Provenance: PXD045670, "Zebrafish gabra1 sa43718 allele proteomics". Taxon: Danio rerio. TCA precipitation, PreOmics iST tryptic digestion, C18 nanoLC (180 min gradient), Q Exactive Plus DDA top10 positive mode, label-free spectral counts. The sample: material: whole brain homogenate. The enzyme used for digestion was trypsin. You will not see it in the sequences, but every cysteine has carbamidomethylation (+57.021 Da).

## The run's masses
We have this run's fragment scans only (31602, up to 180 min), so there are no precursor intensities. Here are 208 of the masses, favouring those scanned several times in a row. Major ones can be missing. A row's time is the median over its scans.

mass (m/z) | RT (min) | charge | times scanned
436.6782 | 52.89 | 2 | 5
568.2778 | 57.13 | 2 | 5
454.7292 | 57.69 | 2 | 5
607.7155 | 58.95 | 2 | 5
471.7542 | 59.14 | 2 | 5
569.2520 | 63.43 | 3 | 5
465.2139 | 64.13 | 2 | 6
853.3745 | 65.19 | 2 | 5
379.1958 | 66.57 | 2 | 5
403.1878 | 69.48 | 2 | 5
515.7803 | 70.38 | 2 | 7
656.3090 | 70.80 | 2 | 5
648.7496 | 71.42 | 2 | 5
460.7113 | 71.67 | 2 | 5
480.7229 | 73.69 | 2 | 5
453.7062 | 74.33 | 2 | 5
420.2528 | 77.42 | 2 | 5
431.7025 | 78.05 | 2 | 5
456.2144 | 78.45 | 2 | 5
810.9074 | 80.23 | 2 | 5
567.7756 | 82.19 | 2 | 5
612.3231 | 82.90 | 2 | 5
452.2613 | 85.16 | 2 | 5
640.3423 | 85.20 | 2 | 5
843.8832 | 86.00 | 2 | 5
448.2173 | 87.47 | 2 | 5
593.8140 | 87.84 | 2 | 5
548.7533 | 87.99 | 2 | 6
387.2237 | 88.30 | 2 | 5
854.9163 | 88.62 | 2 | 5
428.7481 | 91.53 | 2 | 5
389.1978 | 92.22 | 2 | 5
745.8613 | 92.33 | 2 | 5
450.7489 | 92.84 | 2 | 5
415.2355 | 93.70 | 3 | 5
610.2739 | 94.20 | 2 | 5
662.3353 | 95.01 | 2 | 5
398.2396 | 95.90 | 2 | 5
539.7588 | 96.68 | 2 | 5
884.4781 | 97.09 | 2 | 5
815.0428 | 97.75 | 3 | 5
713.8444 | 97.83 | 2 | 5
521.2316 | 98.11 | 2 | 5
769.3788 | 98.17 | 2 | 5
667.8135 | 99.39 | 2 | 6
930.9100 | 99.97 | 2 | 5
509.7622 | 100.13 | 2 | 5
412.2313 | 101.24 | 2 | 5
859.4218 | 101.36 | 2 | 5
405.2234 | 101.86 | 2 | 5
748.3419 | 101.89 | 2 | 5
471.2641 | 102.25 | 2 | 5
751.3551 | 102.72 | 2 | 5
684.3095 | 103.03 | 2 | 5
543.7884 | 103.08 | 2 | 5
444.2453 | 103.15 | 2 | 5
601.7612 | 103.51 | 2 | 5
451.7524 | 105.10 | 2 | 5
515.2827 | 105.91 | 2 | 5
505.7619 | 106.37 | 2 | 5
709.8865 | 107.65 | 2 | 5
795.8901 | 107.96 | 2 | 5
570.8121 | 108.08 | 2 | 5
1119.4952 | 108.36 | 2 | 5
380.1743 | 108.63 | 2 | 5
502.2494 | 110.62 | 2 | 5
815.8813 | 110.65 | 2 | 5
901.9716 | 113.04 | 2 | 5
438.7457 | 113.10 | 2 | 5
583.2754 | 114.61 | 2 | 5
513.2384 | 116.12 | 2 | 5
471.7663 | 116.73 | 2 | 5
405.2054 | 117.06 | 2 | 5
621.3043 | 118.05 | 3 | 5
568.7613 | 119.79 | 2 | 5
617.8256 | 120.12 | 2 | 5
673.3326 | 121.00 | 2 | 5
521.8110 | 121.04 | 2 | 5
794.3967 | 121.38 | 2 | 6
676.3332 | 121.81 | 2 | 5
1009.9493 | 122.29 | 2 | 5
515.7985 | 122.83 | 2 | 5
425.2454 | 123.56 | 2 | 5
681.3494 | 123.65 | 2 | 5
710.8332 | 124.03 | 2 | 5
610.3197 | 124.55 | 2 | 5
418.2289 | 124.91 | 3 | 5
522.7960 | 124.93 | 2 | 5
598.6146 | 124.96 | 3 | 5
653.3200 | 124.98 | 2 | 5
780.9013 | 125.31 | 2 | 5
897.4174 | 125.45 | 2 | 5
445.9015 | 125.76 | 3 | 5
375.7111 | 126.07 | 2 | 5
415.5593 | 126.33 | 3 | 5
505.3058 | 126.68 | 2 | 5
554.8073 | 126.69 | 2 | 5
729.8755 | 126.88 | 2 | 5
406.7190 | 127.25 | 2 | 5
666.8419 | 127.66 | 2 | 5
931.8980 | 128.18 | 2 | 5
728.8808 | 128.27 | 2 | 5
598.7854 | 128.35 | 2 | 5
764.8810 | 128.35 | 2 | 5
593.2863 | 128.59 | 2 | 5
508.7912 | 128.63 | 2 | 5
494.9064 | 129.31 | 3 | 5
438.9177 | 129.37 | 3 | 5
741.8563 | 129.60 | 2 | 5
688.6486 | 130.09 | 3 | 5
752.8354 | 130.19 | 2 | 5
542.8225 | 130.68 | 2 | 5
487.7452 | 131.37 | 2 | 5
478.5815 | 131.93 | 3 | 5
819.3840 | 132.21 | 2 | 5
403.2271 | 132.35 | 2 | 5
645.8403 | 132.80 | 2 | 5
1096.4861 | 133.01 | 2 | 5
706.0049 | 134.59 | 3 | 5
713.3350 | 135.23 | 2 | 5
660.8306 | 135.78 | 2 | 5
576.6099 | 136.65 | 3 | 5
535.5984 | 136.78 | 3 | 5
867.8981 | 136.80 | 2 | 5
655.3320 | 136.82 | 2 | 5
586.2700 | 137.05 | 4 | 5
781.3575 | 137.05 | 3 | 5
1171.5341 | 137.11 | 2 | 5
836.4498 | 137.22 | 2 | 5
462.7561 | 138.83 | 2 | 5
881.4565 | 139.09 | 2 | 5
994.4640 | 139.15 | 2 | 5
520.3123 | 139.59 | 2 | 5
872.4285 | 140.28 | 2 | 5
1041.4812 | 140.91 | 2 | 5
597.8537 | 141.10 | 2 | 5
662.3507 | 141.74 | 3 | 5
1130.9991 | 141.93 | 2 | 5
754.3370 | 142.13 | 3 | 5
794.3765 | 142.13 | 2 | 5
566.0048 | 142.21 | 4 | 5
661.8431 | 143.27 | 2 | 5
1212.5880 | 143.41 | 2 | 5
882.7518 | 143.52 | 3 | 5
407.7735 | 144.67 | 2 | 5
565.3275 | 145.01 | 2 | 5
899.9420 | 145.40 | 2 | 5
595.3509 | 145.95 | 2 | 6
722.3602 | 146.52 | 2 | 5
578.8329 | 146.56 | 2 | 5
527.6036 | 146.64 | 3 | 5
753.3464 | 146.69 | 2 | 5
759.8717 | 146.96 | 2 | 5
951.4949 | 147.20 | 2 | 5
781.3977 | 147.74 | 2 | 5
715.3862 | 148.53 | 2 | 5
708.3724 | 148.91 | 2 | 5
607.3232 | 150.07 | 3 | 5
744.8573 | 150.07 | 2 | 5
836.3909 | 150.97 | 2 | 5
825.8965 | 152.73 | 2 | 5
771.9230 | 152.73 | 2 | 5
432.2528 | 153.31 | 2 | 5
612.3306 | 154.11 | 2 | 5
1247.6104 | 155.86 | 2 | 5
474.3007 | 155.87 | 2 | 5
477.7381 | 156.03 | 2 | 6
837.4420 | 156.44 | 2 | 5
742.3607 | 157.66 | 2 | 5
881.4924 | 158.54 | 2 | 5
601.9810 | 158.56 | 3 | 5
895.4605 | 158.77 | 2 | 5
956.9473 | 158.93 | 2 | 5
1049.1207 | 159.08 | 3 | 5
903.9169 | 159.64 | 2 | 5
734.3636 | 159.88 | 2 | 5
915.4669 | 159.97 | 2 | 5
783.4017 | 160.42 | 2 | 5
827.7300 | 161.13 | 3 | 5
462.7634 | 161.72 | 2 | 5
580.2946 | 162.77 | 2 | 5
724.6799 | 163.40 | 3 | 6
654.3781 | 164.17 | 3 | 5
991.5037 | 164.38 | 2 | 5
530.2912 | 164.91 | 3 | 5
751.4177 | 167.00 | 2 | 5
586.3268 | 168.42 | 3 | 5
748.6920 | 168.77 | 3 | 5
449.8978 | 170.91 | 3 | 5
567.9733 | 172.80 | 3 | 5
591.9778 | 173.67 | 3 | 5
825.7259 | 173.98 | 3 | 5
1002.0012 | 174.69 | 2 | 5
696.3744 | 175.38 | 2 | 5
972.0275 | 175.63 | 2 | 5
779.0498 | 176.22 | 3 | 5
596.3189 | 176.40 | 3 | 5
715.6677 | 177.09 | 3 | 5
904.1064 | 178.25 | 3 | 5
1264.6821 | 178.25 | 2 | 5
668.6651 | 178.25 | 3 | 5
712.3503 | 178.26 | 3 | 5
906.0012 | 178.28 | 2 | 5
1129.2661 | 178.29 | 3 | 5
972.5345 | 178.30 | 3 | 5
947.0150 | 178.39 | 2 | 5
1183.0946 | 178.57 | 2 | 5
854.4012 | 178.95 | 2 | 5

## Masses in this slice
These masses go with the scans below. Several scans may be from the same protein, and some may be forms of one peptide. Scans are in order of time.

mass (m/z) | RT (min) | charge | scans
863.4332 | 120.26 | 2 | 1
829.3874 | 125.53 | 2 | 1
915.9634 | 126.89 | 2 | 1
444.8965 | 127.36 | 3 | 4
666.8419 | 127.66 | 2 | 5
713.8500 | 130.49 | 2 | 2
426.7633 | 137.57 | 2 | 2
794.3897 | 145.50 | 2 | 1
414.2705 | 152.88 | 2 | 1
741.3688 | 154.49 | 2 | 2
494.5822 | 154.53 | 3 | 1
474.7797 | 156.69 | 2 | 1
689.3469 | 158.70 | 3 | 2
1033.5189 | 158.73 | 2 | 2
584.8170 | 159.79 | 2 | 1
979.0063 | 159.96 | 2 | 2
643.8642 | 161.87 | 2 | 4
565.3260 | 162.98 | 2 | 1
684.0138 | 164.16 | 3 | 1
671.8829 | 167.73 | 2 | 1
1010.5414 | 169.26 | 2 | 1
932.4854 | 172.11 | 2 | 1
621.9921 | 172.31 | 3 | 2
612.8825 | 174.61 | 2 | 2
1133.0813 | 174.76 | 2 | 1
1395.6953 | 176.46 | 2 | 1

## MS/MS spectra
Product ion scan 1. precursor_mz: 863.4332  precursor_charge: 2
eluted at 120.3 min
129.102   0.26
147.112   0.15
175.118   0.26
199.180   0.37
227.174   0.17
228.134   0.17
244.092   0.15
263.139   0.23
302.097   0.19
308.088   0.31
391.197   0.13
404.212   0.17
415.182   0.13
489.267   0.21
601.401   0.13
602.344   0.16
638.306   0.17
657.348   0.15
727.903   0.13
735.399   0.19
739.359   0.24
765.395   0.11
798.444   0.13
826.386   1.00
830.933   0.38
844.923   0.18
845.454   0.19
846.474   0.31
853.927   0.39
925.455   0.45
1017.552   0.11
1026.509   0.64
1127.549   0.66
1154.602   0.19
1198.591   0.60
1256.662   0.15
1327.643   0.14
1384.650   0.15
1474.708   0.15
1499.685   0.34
Rank 1: LLDGEATTVSTSSSTTR
Match confidence: secure, 99%
Protein: Type I cytokeratin (cyt1, Q9PWD8)
Interpreted peaks: {"175.118": "y1", "638.306": "y6", "739.359": "y7", "826.386": "y8", "925.455": "y9", "1026.509": "y10", "1127.549": "y11", "1198.591": "y12", "1327.643": "y13", "1384.650": "y14", "1499.685": "y15", "227.174": "b2", "199.180": "a2", "302.097": "internal DGE", "415.182": "internal LDGE"}

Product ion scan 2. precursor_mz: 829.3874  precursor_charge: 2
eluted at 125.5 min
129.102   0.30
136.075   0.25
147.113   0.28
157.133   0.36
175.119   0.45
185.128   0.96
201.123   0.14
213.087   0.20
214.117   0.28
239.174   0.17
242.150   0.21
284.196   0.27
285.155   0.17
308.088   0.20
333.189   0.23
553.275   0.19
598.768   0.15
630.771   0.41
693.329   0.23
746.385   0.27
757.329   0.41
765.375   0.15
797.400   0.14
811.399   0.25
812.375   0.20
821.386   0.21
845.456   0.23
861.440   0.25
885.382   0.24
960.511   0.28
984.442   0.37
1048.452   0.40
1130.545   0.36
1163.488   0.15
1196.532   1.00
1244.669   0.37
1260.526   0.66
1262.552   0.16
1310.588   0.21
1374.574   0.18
Rank 1: IAVNPDYQGM[Oxidation]GYGTR
Match confidence: secure, 99%
Protein: RNA cytidine acetyltransferase isoform X1 (nat10, A0AC58HSX0)
Interpreted peaks: {"175.119": "y1", "333.189": "y3", "553.275": "y5", "757.329": "y7", "885.382": "y8", "1048.452": "y9", "1163.488": "y10", "1260.526": "y11", "630.771": "y11++", "1374.574": "y12", "185.128": "b2", "284.196": "b3", "693.329": "y7-CH4SO", "821.386": "y8-CH4SO", "1196.532": "y11-CH4SO", "598.768": "y11-CH4SO++", "157.133": "a2", "213.087": "internal PD", "214.117": "internal VN", "285.155": "internal AVN", "136.075": "imm(Y)"}

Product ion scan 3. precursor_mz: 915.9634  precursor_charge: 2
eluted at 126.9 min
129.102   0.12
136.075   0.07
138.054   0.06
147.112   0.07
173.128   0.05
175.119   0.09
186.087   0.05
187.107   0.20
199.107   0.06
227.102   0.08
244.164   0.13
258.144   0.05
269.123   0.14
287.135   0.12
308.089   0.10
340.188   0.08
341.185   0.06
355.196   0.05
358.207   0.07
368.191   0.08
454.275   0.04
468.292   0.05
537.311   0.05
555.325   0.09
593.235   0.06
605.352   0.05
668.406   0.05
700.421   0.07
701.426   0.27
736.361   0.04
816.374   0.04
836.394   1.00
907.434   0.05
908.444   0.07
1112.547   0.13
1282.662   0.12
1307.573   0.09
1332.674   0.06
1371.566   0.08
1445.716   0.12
Rank 1: ANTVYGLGFSSEHHLAK
Match confidence: secure, 99%
Protein: Homer protein homolog 1 (homer1b, B8JIC5)
Interpreted peaks: {"147.112": "y1", "468.292": "y4", "605.352": "y5", "1112.547": "y10", "1282.662": "y12", "1445.716": "y13", "186.087": "b2", "287.135": "b3", "129.102": "y1-H2O", "269.123": "b3-H2O", "368.191": "b4-H2O", "136.075": "imm(Y)"}

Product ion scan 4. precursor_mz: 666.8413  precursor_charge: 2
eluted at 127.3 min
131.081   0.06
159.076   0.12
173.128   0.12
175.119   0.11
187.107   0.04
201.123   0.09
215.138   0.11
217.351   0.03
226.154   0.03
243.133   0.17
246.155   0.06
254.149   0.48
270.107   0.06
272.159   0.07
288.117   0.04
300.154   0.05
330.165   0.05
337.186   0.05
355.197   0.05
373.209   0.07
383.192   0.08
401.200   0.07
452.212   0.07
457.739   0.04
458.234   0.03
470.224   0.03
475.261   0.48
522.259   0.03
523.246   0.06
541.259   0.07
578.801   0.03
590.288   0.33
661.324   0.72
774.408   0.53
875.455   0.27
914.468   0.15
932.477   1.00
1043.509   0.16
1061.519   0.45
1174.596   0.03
Rank 1: ASLEGTLADTQAR
Match confidence: secure, 99%
Protein: Type I cytokeratin (cyt1, Q9PWD8)
Interpreted peaks: {"175.119": "y1", "246.155": "y2", "475.261": "y4", "590.288": "y5", "661.324": "y6", "774.408": "y7", "875.455": "y8", "932.477": "y9", "1061.519": "y10", "1174.596": "y11", "159.076": "b2", "272.159": "b3", "401.200": "b4", "914.468": "y9-H2O", "457.739": "y9-H2O++", "1043.509": "y10-H2O", "522.259": "y10-H2O++", "578.801": "y11-H2O++", "254.149": "b3-H2O", "383.192": "b4-H2O", "541.259": "b6-H2O", "131.081": "a2", "373.209": "a4", "173.128": "internal SL-CO", "201.123": "internal SL", "215.138": "internal TL", "243.133": "internal LE", "270.107": "internal EGT-H2O", "288.117": "internal EGT", "300.154": "internal LEG", "330.165": "internal SLE"}

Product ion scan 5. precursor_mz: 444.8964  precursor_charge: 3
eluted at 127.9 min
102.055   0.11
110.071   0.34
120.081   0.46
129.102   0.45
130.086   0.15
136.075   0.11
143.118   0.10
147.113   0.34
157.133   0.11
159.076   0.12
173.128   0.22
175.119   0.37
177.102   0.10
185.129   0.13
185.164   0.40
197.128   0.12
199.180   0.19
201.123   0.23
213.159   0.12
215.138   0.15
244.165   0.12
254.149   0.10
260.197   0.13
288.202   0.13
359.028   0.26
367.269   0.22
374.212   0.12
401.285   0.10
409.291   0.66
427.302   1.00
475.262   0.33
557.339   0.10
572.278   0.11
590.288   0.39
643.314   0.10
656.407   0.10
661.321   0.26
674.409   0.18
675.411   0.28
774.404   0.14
Same neutral mass as scan 4, at another charge. The peaks in common include that scan's b2, y1, y4, y5, y6 and y7.
Rank 1: ASLEGTLADTQAR
Match confidence: secure, 99%
Protein: Type I cytokeratin (cyt1, Q9PWD8)
Interpreted peaks: {"175.119": "y1", "374.212": "y3", "475.262": "y4", "590.288": "y5", "661.321": "y6", "774.404": "y7", "159.076": "b2", "572.278": "y5-H2O", "643.314": "y6-H2O", "254.149": "b3-H2O", "244.165": "a3", "102.055": "imm(E)"}

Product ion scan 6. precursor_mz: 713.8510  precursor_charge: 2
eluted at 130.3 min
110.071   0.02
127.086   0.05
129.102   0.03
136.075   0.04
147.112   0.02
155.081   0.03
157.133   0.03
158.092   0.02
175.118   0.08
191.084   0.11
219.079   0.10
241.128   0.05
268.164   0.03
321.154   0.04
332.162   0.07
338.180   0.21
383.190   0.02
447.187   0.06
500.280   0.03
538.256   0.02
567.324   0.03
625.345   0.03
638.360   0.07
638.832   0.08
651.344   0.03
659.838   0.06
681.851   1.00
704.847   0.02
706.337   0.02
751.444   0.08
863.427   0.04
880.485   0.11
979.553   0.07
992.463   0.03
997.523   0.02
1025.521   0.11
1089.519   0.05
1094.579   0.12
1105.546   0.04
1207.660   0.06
Rank 1: TRLEM[Oxidation]EIAEYR
Match confidence: secure, 99%
Protein: Type I cytokeratin (cyt1, Q9PWD8)
Interpreted peaks: {"175.118": "y1", "338.180": "y2", "538.256": "y4", "651.344": "y5", "500.280": "b4", "1089.519": "b9", "158.092": "y1-NH3", "321.154": "y2-NH3", "863.427": "y7-CH4SO", "992.463": "y8-CH4SO", "1105.546": "y9-CH4SO", "241.128": "b2-NH3", "1025.521": "b9-CH4SO", "681.851": "precursor-CH4SO++", "704.847": "precursor-H2O++", "136.075": "imm(Y)"}
Likely interfering peptide: M[Oxidation]ALDVEIATYRK (2+), giving y1 147.112, b2 219.079, b3 332.162, b4 447.187, y4 567.324, y5 638.360, y6 751.444, y7 880.485, y8 979.553, y9 1094.579, y10 1207.660

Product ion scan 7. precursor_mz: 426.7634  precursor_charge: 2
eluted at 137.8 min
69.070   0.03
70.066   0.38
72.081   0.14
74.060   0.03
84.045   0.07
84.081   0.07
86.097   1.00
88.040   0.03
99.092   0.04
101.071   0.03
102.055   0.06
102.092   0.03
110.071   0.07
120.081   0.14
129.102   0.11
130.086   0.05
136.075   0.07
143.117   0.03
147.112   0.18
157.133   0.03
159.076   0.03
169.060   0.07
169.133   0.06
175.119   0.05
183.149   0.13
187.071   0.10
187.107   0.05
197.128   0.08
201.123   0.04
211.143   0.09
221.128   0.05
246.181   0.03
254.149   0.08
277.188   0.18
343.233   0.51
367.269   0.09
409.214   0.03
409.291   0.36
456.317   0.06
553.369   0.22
Rank 1: EGIPLPVK
Match confidence: secure, 99%
Protein: Large ribosomal subunit protein uL11 (mrpl11, Q6DGU3)
Interpreted peaks: {"147.112": "y1", "246.181": "y2", "343.233": "y3", "456.317": "y4", "553.369": "y5", "277.188": "y5++", "187.071": "b2", "129.102": "y1-H2O", "130.086": "y1-NH3", "169.060": "b2-H2O", "102.055": "a1", "159.076": "a2", "169.133": "internal PV-CO", "183.149": "internal IP-CO", "197.128": "internal PV", "211.143": "internal IP", "70.066": "imm(P)", "72.081": "imm(V)", "84.045": "imm(E-H2O)", "84.081": "imm(K-NH3)", "86.097": "imm(L/I)"}

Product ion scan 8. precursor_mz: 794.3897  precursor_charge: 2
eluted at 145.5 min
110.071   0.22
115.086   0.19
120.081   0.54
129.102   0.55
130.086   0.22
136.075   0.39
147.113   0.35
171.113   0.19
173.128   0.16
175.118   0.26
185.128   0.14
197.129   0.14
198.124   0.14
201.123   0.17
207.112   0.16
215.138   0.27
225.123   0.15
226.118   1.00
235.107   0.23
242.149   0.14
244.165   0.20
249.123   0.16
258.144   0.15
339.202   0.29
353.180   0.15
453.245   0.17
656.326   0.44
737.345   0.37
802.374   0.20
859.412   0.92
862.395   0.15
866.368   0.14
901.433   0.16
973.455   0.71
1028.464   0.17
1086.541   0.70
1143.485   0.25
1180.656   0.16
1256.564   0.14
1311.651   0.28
Rank 1: FEPQINPEESELR
Match confidence: probable, 90%
Protein: Glycerol kinase isoform X2 (zgc:172295, A0AC58J5Z9)
Interpreted peaks: {"175.118": "y1", "859.412": "y7", "973.455": "y8", "1086.541": "y9", "1311.651": "y11", "656.326": "y11++", "249.123": "a2", "339.202": "internal PQI", "453.245": "internal PQIN", "120.081": "imm(F)"}

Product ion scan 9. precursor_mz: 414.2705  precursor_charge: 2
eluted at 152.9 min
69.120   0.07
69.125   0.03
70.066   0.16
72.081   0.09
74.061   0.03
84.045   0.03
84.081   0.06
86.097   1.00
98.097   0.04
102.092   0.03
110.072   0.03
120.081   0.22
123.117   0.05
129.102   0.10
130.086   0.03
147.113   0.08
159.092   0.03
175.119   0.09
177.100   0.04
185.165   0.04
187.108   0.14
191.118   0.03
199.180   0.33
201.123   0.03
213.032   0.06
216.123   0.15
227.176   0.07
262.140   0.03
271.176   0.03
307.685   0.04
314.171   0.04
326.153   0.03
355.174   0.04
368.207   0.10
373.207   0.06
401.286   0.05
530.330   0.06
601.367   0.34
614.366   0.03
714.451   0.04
Rank 1: LLAELLR
Match confidence: outside chance, 30%
Not ruled out: IIAELLR (outside chance, 30%); LLAELIR (outside chance, 30%)
Mass alone cannot separate the I and L versions.
Protein: WASH complex subunit 5 (washc5, Q7ZVM1)
Interpreted peaks (first sequence): {"175.119": "y1", "401.286": "y3", "530.330": "y4", "601.367": "y5", "714.451": "y6", "227.176": "b2", "271.176": "y2-NH3", "199.180": "a2", "314.171": "internal LAE", "84.045": "imm(E-H2O)", "86.097": "imm(L/I)"}

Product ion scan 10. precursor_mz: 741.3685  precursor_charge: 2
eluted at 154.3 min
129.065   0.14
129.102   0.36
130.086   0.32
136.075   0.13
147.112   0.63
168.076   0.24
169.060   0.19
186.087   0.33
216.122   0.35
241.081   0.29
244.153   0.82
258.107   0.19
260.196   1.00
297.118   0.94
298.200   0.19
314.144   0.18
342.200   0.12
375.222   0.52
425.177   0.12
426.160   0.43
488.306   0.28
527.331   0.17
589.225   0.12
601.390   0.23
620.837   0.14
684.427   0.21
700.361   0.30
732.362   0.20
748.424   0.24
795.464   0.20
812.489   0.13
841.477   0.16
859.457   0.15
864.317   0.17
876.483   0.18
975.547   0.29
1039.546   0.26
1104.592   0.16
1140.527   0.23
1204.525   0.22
Rank 1: QGQEYQM[Oxidation]LLDIK
Match confidence: secure, 99%
Protein: Type I cytokeratin (cyt1, Q9PWD8)
Interpreted peaks: {"147.112": "y1", "260.196": "y2", "375.222": "y3", "488.306": "y4", "601.390": "y5", "748.424": "y6", "876.483": "y7", "1039.546": "y8", "186.087": "b2", "314.144": "b3", "129.102": "y1-H2O", "130.086": "y1-NH3", "684.427": "y6-CH4SO", "812.489": "y7-CH4SO", "859.457": "y7-NH3", "975.547": "y8-CH4SO", "1104.592": "y9-CH4SO", "168.076": "b2-H2O", "169.060": "b2-NH3", "297.118": "b3-NH3", "425.177": "b4-H2O", "426.160": "b4-NH3", "589.225": "b5-NH3", "864.317": "b7-NH3", "1204.525": "b10-H2O", "732.362": "precursor-H2O++", "258.107": "internal QE", "342.200": "internal LLD", "136.075": "imm(Y)"}

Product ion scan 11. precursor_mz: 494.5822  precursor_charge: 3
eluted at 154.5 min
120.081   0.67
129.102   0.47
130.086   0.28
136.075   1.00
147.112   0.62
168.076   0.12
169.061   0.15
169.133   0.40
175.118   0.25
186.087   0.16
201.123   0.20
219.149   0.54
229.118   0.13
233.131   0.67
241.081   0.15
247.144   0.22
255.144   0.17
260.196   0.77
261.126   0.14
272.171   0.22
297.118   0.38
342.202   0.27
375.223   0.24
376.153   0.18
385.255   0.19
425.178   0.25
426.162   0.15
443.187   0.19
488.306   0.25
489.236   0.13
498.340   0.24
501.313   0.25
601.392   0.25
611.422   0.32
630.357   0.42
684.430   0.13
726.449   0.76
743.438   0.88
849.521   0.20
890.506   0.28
Same neutral mass as scan 10, at another charge and at about the same time. Recurring here: that scan's b2, y1, y2, y3, y4 and y5.
Rank 1: QGQEYQM[Oxidation]LLDIK
Match confidence: secure, 99%
Protein: Type I cytokeratin (cyt1, Q9PWD8)
Interpreted peaks: {"147.112": "y1", "260.196": "y2", "375.223": "y3", "488.306": "y4", "601.392": "y5", "186.087": "b2", "443.187": "b4", "129.102": "y1-H2O", "130.086": "y1-NH3", "684.430": "y6-CH4SO", "168.076": "b2-H2O", "169.061": "b2-NH3", "297.118": "b3-NH3", "425.178": "b4-H2O", "426.162": "b4-NH3", "342.202": "internal LLD", "489.236": "internal M[Oxidation]LLD", "136.075": "imm(Y)"}

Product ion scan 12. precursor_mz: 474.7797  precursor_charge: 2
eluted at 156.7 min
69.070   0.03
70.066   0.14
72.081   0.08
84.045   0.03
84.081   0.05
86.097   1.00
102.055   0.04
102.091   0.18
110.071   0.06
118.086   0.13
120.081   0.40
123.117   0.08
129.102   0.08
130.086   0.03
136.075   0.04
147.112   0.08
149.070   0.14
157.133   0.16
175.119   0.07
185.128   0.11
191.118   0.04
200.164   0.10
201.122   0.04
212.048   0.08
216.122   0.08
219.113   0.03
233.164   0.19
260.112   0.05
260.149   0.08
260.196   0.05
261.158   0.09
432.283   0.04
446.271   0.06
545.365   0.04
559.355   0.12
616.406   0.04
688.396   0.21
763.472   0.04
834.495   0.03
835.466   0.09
Rank 1: IFELSALR
Match confidence: secure, 99%
Protein: a variant or close relative of Homer protein homolog 1 (homer1b, B8JIC5)
Interpreted peaks: {"175.119": "y1", "446.271": "y4", "559.355": "y5", "688.396": "y6", "835.466": "y7", "261.158": "b2", "233.164": "a2", "201.122": "internal LS", "84.045": "imm(E-H2O)", "86.097": "imm(L/I)", "102.055": "imm(E)", "120.081": "imm(F)"}
Likely interfering peptide: IAFAITAIK (2+), giving y1 147.112, b2 185.128, y2 260.196, y4 432.283, y5 545.365, y6 616.406, y7 763.472

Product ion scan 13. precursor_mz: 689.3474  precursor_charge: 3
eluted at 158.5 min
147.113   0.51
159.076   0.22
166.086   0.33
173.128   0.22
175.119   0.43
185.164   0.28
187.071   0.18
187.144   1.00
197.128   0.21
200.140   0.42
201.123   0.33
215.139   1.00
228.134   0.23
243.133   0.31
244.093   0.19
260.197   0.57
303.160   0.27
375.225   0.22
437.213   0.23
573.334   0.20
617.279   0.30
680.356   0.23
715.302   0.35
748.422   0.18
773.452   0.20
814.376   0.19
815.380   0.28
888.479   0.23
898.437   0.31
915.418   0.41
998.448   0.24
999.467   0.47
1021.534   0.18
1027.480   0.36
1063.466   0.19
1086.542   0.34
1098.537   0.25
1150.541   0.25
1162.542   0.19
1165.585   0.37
Compared with scan 11, this peptide measures about 584.30 Da heavier. Recurring here: scan 11's y1, y2 and y3. Moved by the same mass: scan 11's b4 to 1027.480 (b9 here).
Rank 1: ADLERQGQEYQM[Oxidation]LLDIK
Match confidence: probable, 90%
Protein: Type I cytokeratin (cyt1, Q9PWD8)
Interpreted peaks: {"147.113": "y1", "260.197": "y2", "375.225": "y3", "748.422": "y6", "187.071": "b2", "898.437": "b8", "1027.480": "b9", "1021.534": "y8-H2O", "159.076": "a2"}

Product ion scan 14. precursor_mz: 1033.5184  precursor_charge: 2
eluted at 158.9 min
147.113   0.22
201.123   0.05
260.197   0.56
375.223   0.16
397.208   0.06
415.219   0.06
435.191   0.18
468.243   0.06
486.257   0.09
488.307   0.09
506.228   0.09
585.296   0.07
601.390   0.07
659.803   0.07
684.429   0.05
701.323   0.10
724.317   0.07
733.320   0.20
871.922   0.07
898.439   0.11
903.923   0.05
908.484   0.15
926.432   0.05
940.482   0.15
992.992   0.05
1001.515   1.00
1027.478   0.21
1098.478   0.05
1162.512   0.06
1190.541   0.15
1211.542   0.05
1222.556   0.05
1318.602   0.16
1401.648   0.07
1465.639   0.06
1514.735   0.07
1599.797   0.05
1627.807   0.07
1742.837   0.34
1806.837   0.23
Same neutral mass as scan 13, at another charge and at about the same time. Recurring here: scan 13's b8, b9, y1, y2 and y3.
Rank 1: ADLERQGQEYQM[Oxidation]LLDIK
Match confidence: secure, 99%
Protein: Type I cytokeratin (cyt1, Q9PWD8)
Interpreted peaks: {"147.113": "y1", "260.197": "y2", "375.223": "y3", "488.307": "y4", "601.390": "y5", "940.482": "y15++", "585.296": "b5", "898.439": "b8", "1027.478": "b9", "1190.541": "b10", "1318.602": "b11", "659.803": "b11++", "1465.639": "b12", "733.320": "b12++", "1806.837": "b15", "903.923": "b15++", "684.429": "y6-CH4SO", "908.484": "y15-CH4SO++", "724.317": "b12-H2O++", "1627.807": "b14-CH4SO", "1742.837": "b15-CH4SO", "1001.515": "precursor-CH4SO++"}

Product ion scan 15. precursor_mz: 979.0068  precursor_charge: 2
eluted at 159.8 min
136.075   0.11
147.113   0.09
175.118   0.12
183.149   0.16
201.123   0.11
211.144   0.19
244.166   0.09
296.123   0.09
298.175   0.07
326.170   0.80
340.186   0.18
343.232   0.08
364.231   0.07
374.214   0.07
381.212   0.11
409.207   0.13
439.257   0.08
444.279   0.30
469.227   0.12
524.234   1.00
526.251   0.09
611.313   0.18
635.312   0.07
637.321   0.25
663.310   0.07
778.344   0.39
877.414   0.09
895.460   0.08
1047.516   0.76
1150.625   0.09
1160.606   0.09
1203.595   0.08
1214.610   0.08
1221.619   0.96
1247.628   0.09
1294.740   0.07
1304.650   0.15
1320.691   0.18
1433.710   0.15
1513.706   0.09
Rank 1: [Gln->pyro-Glu]-QSPIDIVPTQAQHDPSLK
Match confidence: probable, 90%
Protein: Carbonic anhydrase (cahz, Q92051)
Interpreted peaks: {"147.113": "y1", "444.279": "y4", "895.460": "y8", "1221.619": "y11", "611.313": "y11++", "1320.691": "y12", "296.123": "b3", "409.207": "b4", "524.234": "b5", "637.321": "b6", "381.212": "a4", "183.149": "internal PI-CO", "201.123": "internal SL", "211.144": "internal PI", "298.175": "internal SPI", "326.170": "internal PID", "439.257": "internal PIDI"}
Likely interfering peptide: IAPLEEGSLPYNVAEAQR (2+), giving y1 175.118, y3 374.214, y9 1047.516, y10 1160.606, y11 1247.628, y12 1304.650

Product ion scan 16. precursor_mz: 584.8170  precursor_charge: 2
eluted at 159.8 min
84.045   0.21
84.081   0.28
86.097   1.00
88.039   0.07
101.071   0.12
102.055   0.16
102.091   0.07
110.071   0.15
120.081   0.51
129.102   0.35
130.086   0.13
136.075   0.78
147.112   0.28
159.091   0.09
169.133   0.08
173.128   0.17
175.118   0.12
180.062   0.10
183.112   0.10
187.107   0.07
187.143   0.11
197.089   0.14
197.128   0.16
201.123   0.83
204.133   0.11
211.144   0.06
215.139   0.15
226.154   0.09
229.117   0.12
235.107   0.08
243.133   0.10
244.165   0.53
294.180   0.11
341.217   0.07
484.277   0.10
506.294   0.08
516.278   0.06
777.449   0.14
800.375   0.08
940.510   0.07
Rank 1: DLYGTLYVPK
Match confidence: secure, 99%
Protein: Sarcosine dehydrogenase, mitochondrial isoform X1 (sardh, A0AC58GJ37)
Interpreted peaks: {"147.112": "y1", "244.165": "y2", "506.294": "y4", "777.449": "y7", "940.510": "y8", "229.117": "b2", "129.102": "y1-H2O", "130.086": "y1-NH3", "226.154": "y2-H2O", "88.039": "a1", "201.123": "a2", "169.133": "internal VP-CO", "187.143": "internal TL-CO", "197.128": "internal VP", "215.139": "internal TL", "84.081": "imm(K-NH3)", "86.097": "imm(L/I)", "136.075": "imm(Y)"}

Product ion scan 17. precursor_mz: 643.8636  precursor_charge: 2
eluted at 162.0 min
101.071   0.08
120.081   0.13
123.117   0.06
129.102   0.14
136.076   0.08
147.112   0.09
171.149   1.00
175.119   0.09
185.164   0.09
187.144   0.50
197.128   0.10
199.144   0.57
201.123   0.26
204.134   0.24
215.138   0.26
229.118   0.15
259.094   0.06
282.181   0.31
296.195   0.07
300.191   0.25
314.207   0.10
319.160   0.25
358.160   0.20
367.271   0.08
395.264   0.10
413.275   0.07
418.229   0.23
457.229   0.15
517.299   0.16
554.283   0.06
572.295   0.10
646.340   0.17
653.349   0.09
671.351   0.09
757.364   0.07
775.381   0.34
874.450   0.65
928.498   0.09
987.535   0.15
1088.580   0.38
Rank 1: VVTIVEEVVDGK
Match confidence: secure, 99%
Protein: Type I cytokeratin (cyt1, Q9PWD8)
Interpreted peaks: {"147.112": "y1", "204.134": "y2", "319.160": "y3", "418.229": "y4", "517.299": "y5", "646.340": "y6", "775.381": "y7", "874.450": "y8", "987.535": "y9", "1088.580": "y10", "199.144": "b2", "300.191": "b3", "413.275": "b4", "129.102": "y1-H2O", "757.364": "y7-H2O", "282.181": "b3-H2O", "395.264": "b4-H2O", "171.149": "a2", "187.144": "internal TI-CO", "197.128": "internal TI-H2O", "201.123": "internal VT", "215.138": "internal TI", "229.118": "internal VE", "259.094": "internal EE", "296.195": "internal VTI-H2O", "314.207": "internal VTI", "358.160": "internal VEE", "457.229": "internal VEEV"}

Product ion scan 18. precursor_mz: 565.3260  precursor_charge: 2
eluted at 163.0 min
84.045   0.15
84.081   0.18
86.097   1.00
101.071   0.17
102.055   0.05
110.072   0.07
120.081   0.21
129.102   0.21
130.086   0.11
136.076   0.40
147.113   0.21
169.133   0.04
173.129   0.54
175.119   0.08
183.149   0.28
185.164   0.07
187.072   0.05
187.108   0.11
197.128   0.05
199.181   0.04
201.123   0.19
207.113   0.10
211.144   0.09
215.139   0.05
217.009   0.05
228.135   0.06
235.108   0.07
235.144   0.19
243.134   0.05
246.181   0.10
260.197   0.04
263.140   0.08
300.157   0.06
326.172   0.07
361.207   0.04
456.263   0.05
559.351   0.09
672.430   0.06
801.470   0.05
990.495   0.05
Rank 1: SLQEIGELLK
Match confidence: secure, 99%
Protein: N-alpha-acetyltransferase 25, NatB auxiliary subunit (naa25, E7FD56)
Interpreted peaks: {"147.113": "y1", "260.197": "y2", "559.351": "y5", "672.430": "y6", "801.470": "y7", "201.123": "b2", "129.102": "y1-H2O", "130.086": "y1-NH3", "456.263": "y8-H2O++", "173.129": "a2", "187.072": "internal GE", "215.139": "internal EI-CO", "243.134": "internal EI", "300.157": "internal EIG", "84.045": "imm(E-H2O)", "84.081": "imm(K-NH3)", "86.097": "imm(L/I)", "101.071": "imm(Q)", "102.055": "imm(E)"}

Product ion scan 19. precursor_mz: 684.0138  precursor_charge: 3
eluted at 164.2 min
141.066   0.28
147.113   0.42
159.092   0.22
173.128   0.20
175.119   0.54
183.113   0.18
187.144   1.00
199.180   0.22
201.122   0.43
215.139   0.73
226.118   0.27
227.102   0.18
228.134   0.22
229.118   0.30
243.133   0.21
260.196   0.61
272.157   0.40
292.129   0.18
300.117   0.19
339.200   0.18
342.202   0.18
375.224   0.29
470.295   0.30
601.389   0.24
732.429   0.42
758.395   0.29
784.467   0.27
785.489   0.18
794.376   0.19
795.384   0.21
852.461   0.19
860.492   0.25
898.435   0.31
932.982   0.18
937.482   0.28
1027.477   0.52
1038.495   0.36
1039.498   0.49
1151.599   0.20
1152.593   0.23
Against scan 13, this peptide measures about 16.00 Da lighter. Shared peaks include that scan's b8, b9, y1, y2 and y3. Shifted by that mass: that scan's y6 to 732.429.
Rank 1: ADLERQGQEYQMLLDIK
Match confidence: secure, 99%
Protein: Type I cytokeratin (cyt1, Q9PWD8)
Interpreted peaks: {"147.113": "y1", "260.196": "y2", "375.224": "y3", "601.389": "y5", "732.429": "y6", "860.492": "y7", "1152.593": "y9", "898.435": "b8", "1027.477": "b9", "470.295": "y4-H2O", "272.157": "a3", "342.202": "internal LLD"}

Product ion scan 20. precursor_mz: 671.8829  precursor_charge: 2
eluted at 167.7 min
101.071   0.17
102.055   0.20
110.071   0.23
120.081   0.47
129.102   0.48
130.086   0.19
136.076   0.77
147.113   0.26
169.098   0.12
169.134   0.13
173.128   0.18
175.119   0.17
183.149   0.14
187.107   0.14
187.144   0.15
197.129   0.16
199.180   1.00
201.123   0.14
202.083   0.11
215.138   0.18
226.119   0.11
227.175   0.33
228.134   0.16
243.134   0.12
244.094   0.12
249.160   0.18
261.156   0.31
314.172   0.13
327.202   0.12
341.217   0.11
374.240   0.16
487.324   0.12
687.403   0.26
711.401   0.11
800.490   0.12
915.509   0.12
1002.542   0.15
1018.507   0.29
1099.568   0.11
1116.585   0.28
Rank 1: LLNSDLAELINK
Match confidence: secure, 99%
Protein: Focal adhesion kinase 1 isoform X1 (ptk2ab, A0AC58HF58)
Interpreted peaks: {"147.113": "y1", "261.156": "y2", "374.240": "y3", "487.324": "y4", "687.403": "y6", "800.490": "y7", "915.509": "y8", "1002.542": "y9", "1116.585": "y10", "227.175": "b2", "341.217": "b3", "129.102": "y1-H2O", "130.086": "y1-NH3", "1099.568": "y10-NH3", "199.180": "a2", "202.083": "internal NS", "215.138": "internal EL-CO", "228.134": "internal LN", "243.134": "internal EL", "314.172": "internal LAE", "102.055": "imm(E)"}

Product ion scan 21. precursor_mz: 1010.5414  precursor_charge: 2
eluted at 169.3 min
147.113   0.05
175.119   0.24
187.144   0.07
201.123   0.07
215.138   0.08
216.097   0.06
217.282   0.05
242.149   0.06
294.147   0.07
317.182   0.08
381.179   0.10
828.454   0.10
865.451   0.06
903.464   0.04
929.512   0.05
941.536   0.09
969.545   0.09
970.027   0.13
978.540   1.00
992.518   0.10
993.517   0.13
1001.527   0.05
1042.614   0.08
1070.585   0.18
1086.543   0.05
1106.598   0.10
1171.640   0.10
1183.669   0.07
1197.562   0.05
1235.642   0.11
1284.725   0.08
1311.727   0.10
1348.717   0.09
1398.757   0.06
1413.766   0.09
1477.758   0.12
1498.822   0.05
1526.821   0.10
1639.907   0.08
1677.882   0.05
Rank 1: RTLQSLEIELQSQLSM[Oxidation]K
Match confidence: secure, 99%
Protein: Type I cytokeratin (cyt1, Q9PWD8)
Interpreted peaks: {"147.113": "y1", "294.147": "y2", "381.179": "y3", "828.454": "b7", "941.536": "b8", "1070.585": "b9", "1183.669": "b10", "1311.727": "b11", "1398.757": "b12", "1526.821": "b13", "1639.907": "b14", "317.182": "y3-CH4SO", "1498.822": "a13", "978.540": "precursor-CH4SO++", "1001.527": "precursor-H2O++"}

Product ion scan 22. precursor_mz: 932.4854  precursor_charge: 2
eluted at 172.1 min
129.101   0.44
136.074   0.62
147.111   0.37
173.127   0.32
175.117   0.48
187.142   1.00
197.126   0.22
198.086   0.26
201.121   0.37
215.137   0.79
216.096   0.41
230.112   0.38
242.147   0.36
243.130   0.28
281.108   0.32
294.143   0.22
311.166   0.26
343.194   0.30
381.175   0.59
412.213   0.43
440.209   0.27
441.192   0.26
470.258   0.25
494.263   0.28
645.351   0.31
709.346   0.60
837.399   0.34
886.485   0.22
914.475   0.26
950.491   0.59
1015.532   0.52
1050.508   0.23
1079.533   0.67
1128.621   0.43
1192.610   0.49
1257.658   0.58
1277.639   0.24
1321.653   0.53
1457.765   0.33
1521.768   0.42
Compared with scan 21, this peptide measures about 156.11 Da lighter. Recurring here: that scan's y1, y2 and y3. Shifted by that mass: that scan's b9 to 914.475 (b8 here).
Rank 1: TLQSLEIELQSQLSM[Oxidation]K
Match confidence: probable, 90%
Protein: Type I cytokeratin (cyt1, Q9PWD8)
Interpreted peaks: {"147.111": "y1", "294.143": "y2", "381.175": "y3", "494.263": "y4", "709.346": "y6", "837.399": "y7", "950.491": "y8", "1079.533": "y9", "1192.610": "y10", "1321.653": "y11", "1521.768": "y13", "215.137": "b2", "343.194": "b3", "914.475": "b8", "129.101": "y1-H2O", "645.351": "y6-CH4SO", "1015.532": "y9-CH4SO", "1128.621": "y10-CH4SO", "1257.658": "y11-CH4SO", "1457.765": "y13-CH4SO", "197.126": "b2-H2O", "412.213": "b4-H2O", "187.142": "a2", "886.485": "a8", "173.127": "internal SL-CO", "198.086": "internal QS-H2O", "201.121": "internal SL", "216.096": "internal QS", "242.147": "internal LQ", "243.130": "internal LE"}

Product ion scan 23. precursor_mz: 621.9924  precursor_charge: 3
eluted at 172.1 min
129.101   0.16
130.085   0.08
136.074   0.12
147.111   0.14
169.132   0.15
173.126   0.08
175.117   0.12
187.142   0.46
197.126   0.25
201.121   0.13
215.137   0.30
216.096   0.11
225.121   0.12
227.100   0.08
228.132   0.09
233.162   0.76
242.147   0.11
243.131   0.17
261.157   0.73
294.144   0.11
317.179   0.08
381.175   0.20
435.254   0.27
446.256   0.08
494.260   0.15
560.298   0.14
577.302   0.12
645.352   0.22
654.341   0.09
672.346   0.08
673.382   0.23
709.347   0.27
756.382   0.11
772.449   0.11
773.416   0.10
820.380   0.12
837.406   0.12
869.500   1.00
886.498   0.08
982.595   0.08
Same neutral mass as scan 22, at another charge and at about the same time. Shared peaks include that scan's b2, y1, y2, y3, y4, y6 and y7.
Rank 1: TLQSLEIELQSQLSM[Oxidation]K
Match confidence: probable, 90%
Protein: Type I cytokeratin (cyt1, Q9PWD8)
Interpreted peaks: {"147.111": "y1", "294.144": "y2", "381.175": "y3", "494.260": "y4", "709.347": "y6", "837.406": "y7", "215.137": "b2", "672.346": "b6", "129.101": "y1-H2O", "130.085": "y1-NH3", "317.179": "y3-CH4SO", "645.352": "y6-CH4SO", "820.380": "y7-NH3", "197.126": "b2-H2O", "654.341": "b6-H2O", "187.142": "a2"}

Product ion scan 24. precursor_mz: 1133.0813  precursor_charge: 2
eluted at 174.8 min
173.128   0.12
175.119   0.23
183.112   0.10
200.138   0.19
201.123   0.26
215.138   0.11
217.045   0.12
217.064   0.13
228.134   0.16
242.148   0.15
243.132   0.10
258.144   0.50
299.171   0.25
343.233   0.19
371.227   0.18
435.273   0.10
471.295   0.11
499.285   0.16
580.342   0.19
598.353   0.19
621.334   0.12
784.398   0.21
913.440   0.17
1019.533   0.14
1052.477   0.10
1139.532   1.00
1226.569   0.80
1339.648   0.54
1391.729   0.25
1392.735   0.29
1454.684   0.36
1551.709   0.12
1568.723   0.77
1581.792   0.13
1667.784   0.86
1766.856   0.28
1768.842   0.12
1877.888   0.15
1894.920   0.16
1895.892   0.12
Rank 1: SLGIQVVNDLSPEEYGEFLR
Match confidence: probable, 90%
Protein: Large ribosomal subunit protein uL11 (mrpl11, Q6DGU3)
Interpreted peaks: {"175.119": "y1", "435.273": "y3", "621.334": "y5", "784.398": "y6", "913.440": "y7", "1139.532": "y9", "1226.569": "y10", "1339.648": "y11", "1454.684": "y12", "1568.723": "y13", "1667.784": "y14", "1766.856": "y15", "1894.920": "y16", "201.123": "b2", "258.144": "b3", "371.227": "b4", "499.285": "b5", "598.353": "b6", "1551.709": "y13-NH3", "1877.888": "y16-NH3", "183.112": "b2-H2O", "580.342": "b6-H2O", "173.128": "a2", "343.233": "a4", "471.295": "a5", "200.138": "internal QV-CO", "228.134": "internal QV", "242.148": "internal IQ", "299.171": "internal GIQ"}

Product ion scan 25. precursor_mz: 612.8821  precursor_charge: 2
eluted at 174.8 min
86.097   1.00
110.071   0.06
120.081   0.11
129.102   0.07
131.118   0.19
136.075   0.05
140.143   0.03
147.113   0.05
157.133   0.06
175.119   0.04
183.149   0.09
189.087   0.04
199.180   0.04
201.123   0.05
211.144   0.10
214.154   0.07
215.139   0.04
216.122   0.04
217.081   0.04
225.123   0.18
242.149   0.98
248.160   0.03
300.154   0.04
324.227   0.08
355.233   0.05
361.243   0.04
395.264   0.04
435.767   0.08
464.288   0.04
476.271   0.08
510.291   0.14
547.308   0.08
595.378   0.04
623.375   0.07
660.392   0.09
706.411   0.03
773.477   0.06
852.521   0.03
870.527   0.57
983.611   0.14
Rank 1: IQIPLLADLTK
Match confidence: secure, 99%
Protein: Thioredoxin-dependent peroxide reductase, mitochondrial (prdx3, Q5BJB9)
Interpreted peaks: {"147.113": "y1", "248.160": "y2", "361.243": "y3", "476.271": "y4", "547.308": "y5", "660.392": "y6", "773.477": "y7", "870.527": "y8", "435.767": "y8++", "983.611": "y9", "242.149": "b2", "355.233": "b3", "129.102": "y1-H2O", "852.521": "y8-H2O", "225.123": "b2-NH3", "214.154": "a2", "183.149": "internal IP-CO", "211.144": "internal IP", "215.139": "internal LT", "300.154": "internal LAD", "324.227": "internal IPL", "395.264": "internal PLLA", "510.291": "internal PLLAD", "623.375": "internal PLLADL", "86.097": "imm(L/I)"}

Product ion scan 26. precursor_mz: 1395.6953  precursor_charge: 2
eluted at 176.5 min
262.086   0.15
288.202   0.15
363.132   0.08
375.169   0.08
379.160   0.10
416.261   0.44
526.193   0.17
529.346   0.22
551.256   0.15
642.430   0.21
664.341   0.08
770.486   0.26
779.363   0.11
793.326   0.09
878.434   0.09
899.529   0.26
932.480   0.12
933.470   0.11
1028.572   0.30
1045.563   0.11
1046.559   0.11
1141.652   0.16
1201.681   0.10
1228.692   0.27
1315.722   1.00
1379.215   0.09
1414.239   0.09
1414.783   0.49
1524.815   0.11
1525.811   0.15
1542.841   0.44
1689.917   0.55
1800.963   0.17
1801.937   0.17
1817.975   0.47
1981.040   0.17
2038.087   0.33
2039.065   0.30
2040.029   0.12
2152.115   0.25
Rank 1: YTNM[Oxidation]LNGYQFQVSSLEEQLIQLR
Match confidence: secure, 99%
Protein: Type I cytokeratin (cyt1, Q9PWD8)
Interpreted peaks: {"288.202": "y2", "416.261": "y3", "529.346": "y4", "642.430": "y5", "770.486": "y6", "899.529": "y7", "1028.572": "y8", "1141.652": "y9", "1228.692": "y10", "1315.722": "y11", "1414.783": "y12", "1542.841": "y13", "1689.917": "y14", "1817.975": "y15", "1981.040": "y16", "2152.115": "y18", "379.160": "b3", "526.193": "b4", "1525.811": "y13-NH3", "1800.963": "y15-NH3", "793.326": "b7-NH3", "262.086": "internal NM[Oxidation]", "363.132": "internal TNM[Oxidation]", "375.169": "internal NM[Oxidation]L"}

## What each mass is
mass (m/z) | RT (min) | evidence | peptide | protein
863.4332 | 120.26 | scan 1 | LLDGEATTVSTSSSTTR | cyt1
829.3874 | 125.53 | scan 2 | IAVNPDYQGM[Oxidation]GYGTR | nat10
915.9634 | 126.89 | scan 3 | ANTVYGLGFSSEHHLAK | homer1b
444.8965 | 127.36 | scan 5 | ASLEGTLADTQAR | cyt1
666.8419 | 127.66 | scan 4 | ASLEGTLADTQAR | cyt1
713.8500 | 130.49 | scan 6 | TRLEM[Oxidation]EIAEYR | cyt1
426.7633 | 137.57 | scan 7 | EGIPLPVK | mrpl11
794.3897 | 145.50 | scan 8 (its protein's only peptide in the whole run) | FEPQINPEESELR | Glycerol kinase isoform X2 (A0AC58J5Z9) (rests on one peptide)
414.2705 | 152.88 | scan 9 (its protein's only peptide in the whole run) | LLAELLR (I or L uncertain) | washc5 (rests on one peptide)
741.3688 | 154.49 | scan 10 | QGQEYQM[Oxidation]LLDIK | cyt1
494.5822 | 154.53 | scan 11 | QGQEYQM[Oxidation]LLDIK | cyt1
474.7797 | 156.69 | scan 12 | IFELSALR | a variant or close relative of homer1b
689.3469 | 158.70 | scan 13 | ADLERQGQEYQM[Oxidation]LLDIK | cyt1
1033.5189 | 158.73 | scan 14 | ADLERQGQEYQM[Oxidation]LLDIK | cyt1
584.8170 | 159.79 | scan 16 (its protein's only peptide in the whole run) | DLYGTLYVPK | sardh (rests on one peptide)
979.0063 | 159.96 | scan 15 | [Gln->pyro-Glu]-QSPIDIVPTQAQHDPSLK | cahz
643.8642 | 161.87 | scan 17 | VVTIVEEVVDGK | cyt1
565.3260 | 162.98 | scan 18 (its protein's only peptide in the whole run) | SLQEIGELLK | naa25 (rests on one peptide)
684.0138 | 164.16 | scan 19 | ADLERQGQEYQMLLDIK | cyt1
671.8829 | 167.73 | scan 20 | LLNSDLAELINK | ptk2ab
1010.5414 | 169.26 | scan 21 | RTLQSLEIELQSQLSM[Oxidation]K | cyt1
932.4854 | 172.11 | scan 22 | TLQSLEIELQSQLSM[Oxidation]K | cyt1
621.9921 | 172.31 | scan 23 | TLQSLEIELQSQLSM[Oxidation]K | cyt1
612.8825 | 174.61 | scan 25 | IQIPLLADLTK | prdx3
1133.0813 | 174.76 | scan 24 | SLGIQVVNDLSPEEYGEFLR | mrpl11
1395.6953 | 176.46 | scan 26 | YTNM[Oxidation]LNGYQFQVSSLEEQLIQLR | cyt1

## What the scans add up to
- Scans 1, 4, 5, 6, 10, 11, 13, 14, 17, 19, 21, 22, 23 and 26: 9 peptides of Type I cytokeratin (cyt1, Q9PWD8). These scans cover residues 303-383, 385-401 and 403-414 of its 429 residues.
- Scans 3 and 12: 2 peptides of Homer protein homolog 1 (homer1b, B8JIC5) or of its close relatives.
- Scans 7 and 24: 2 peptides of Large ribosomal subunit protein uL11 (mrpl11, Q6DGU3). These scans cover residues 62-69 and 150-169 of its 196 residues.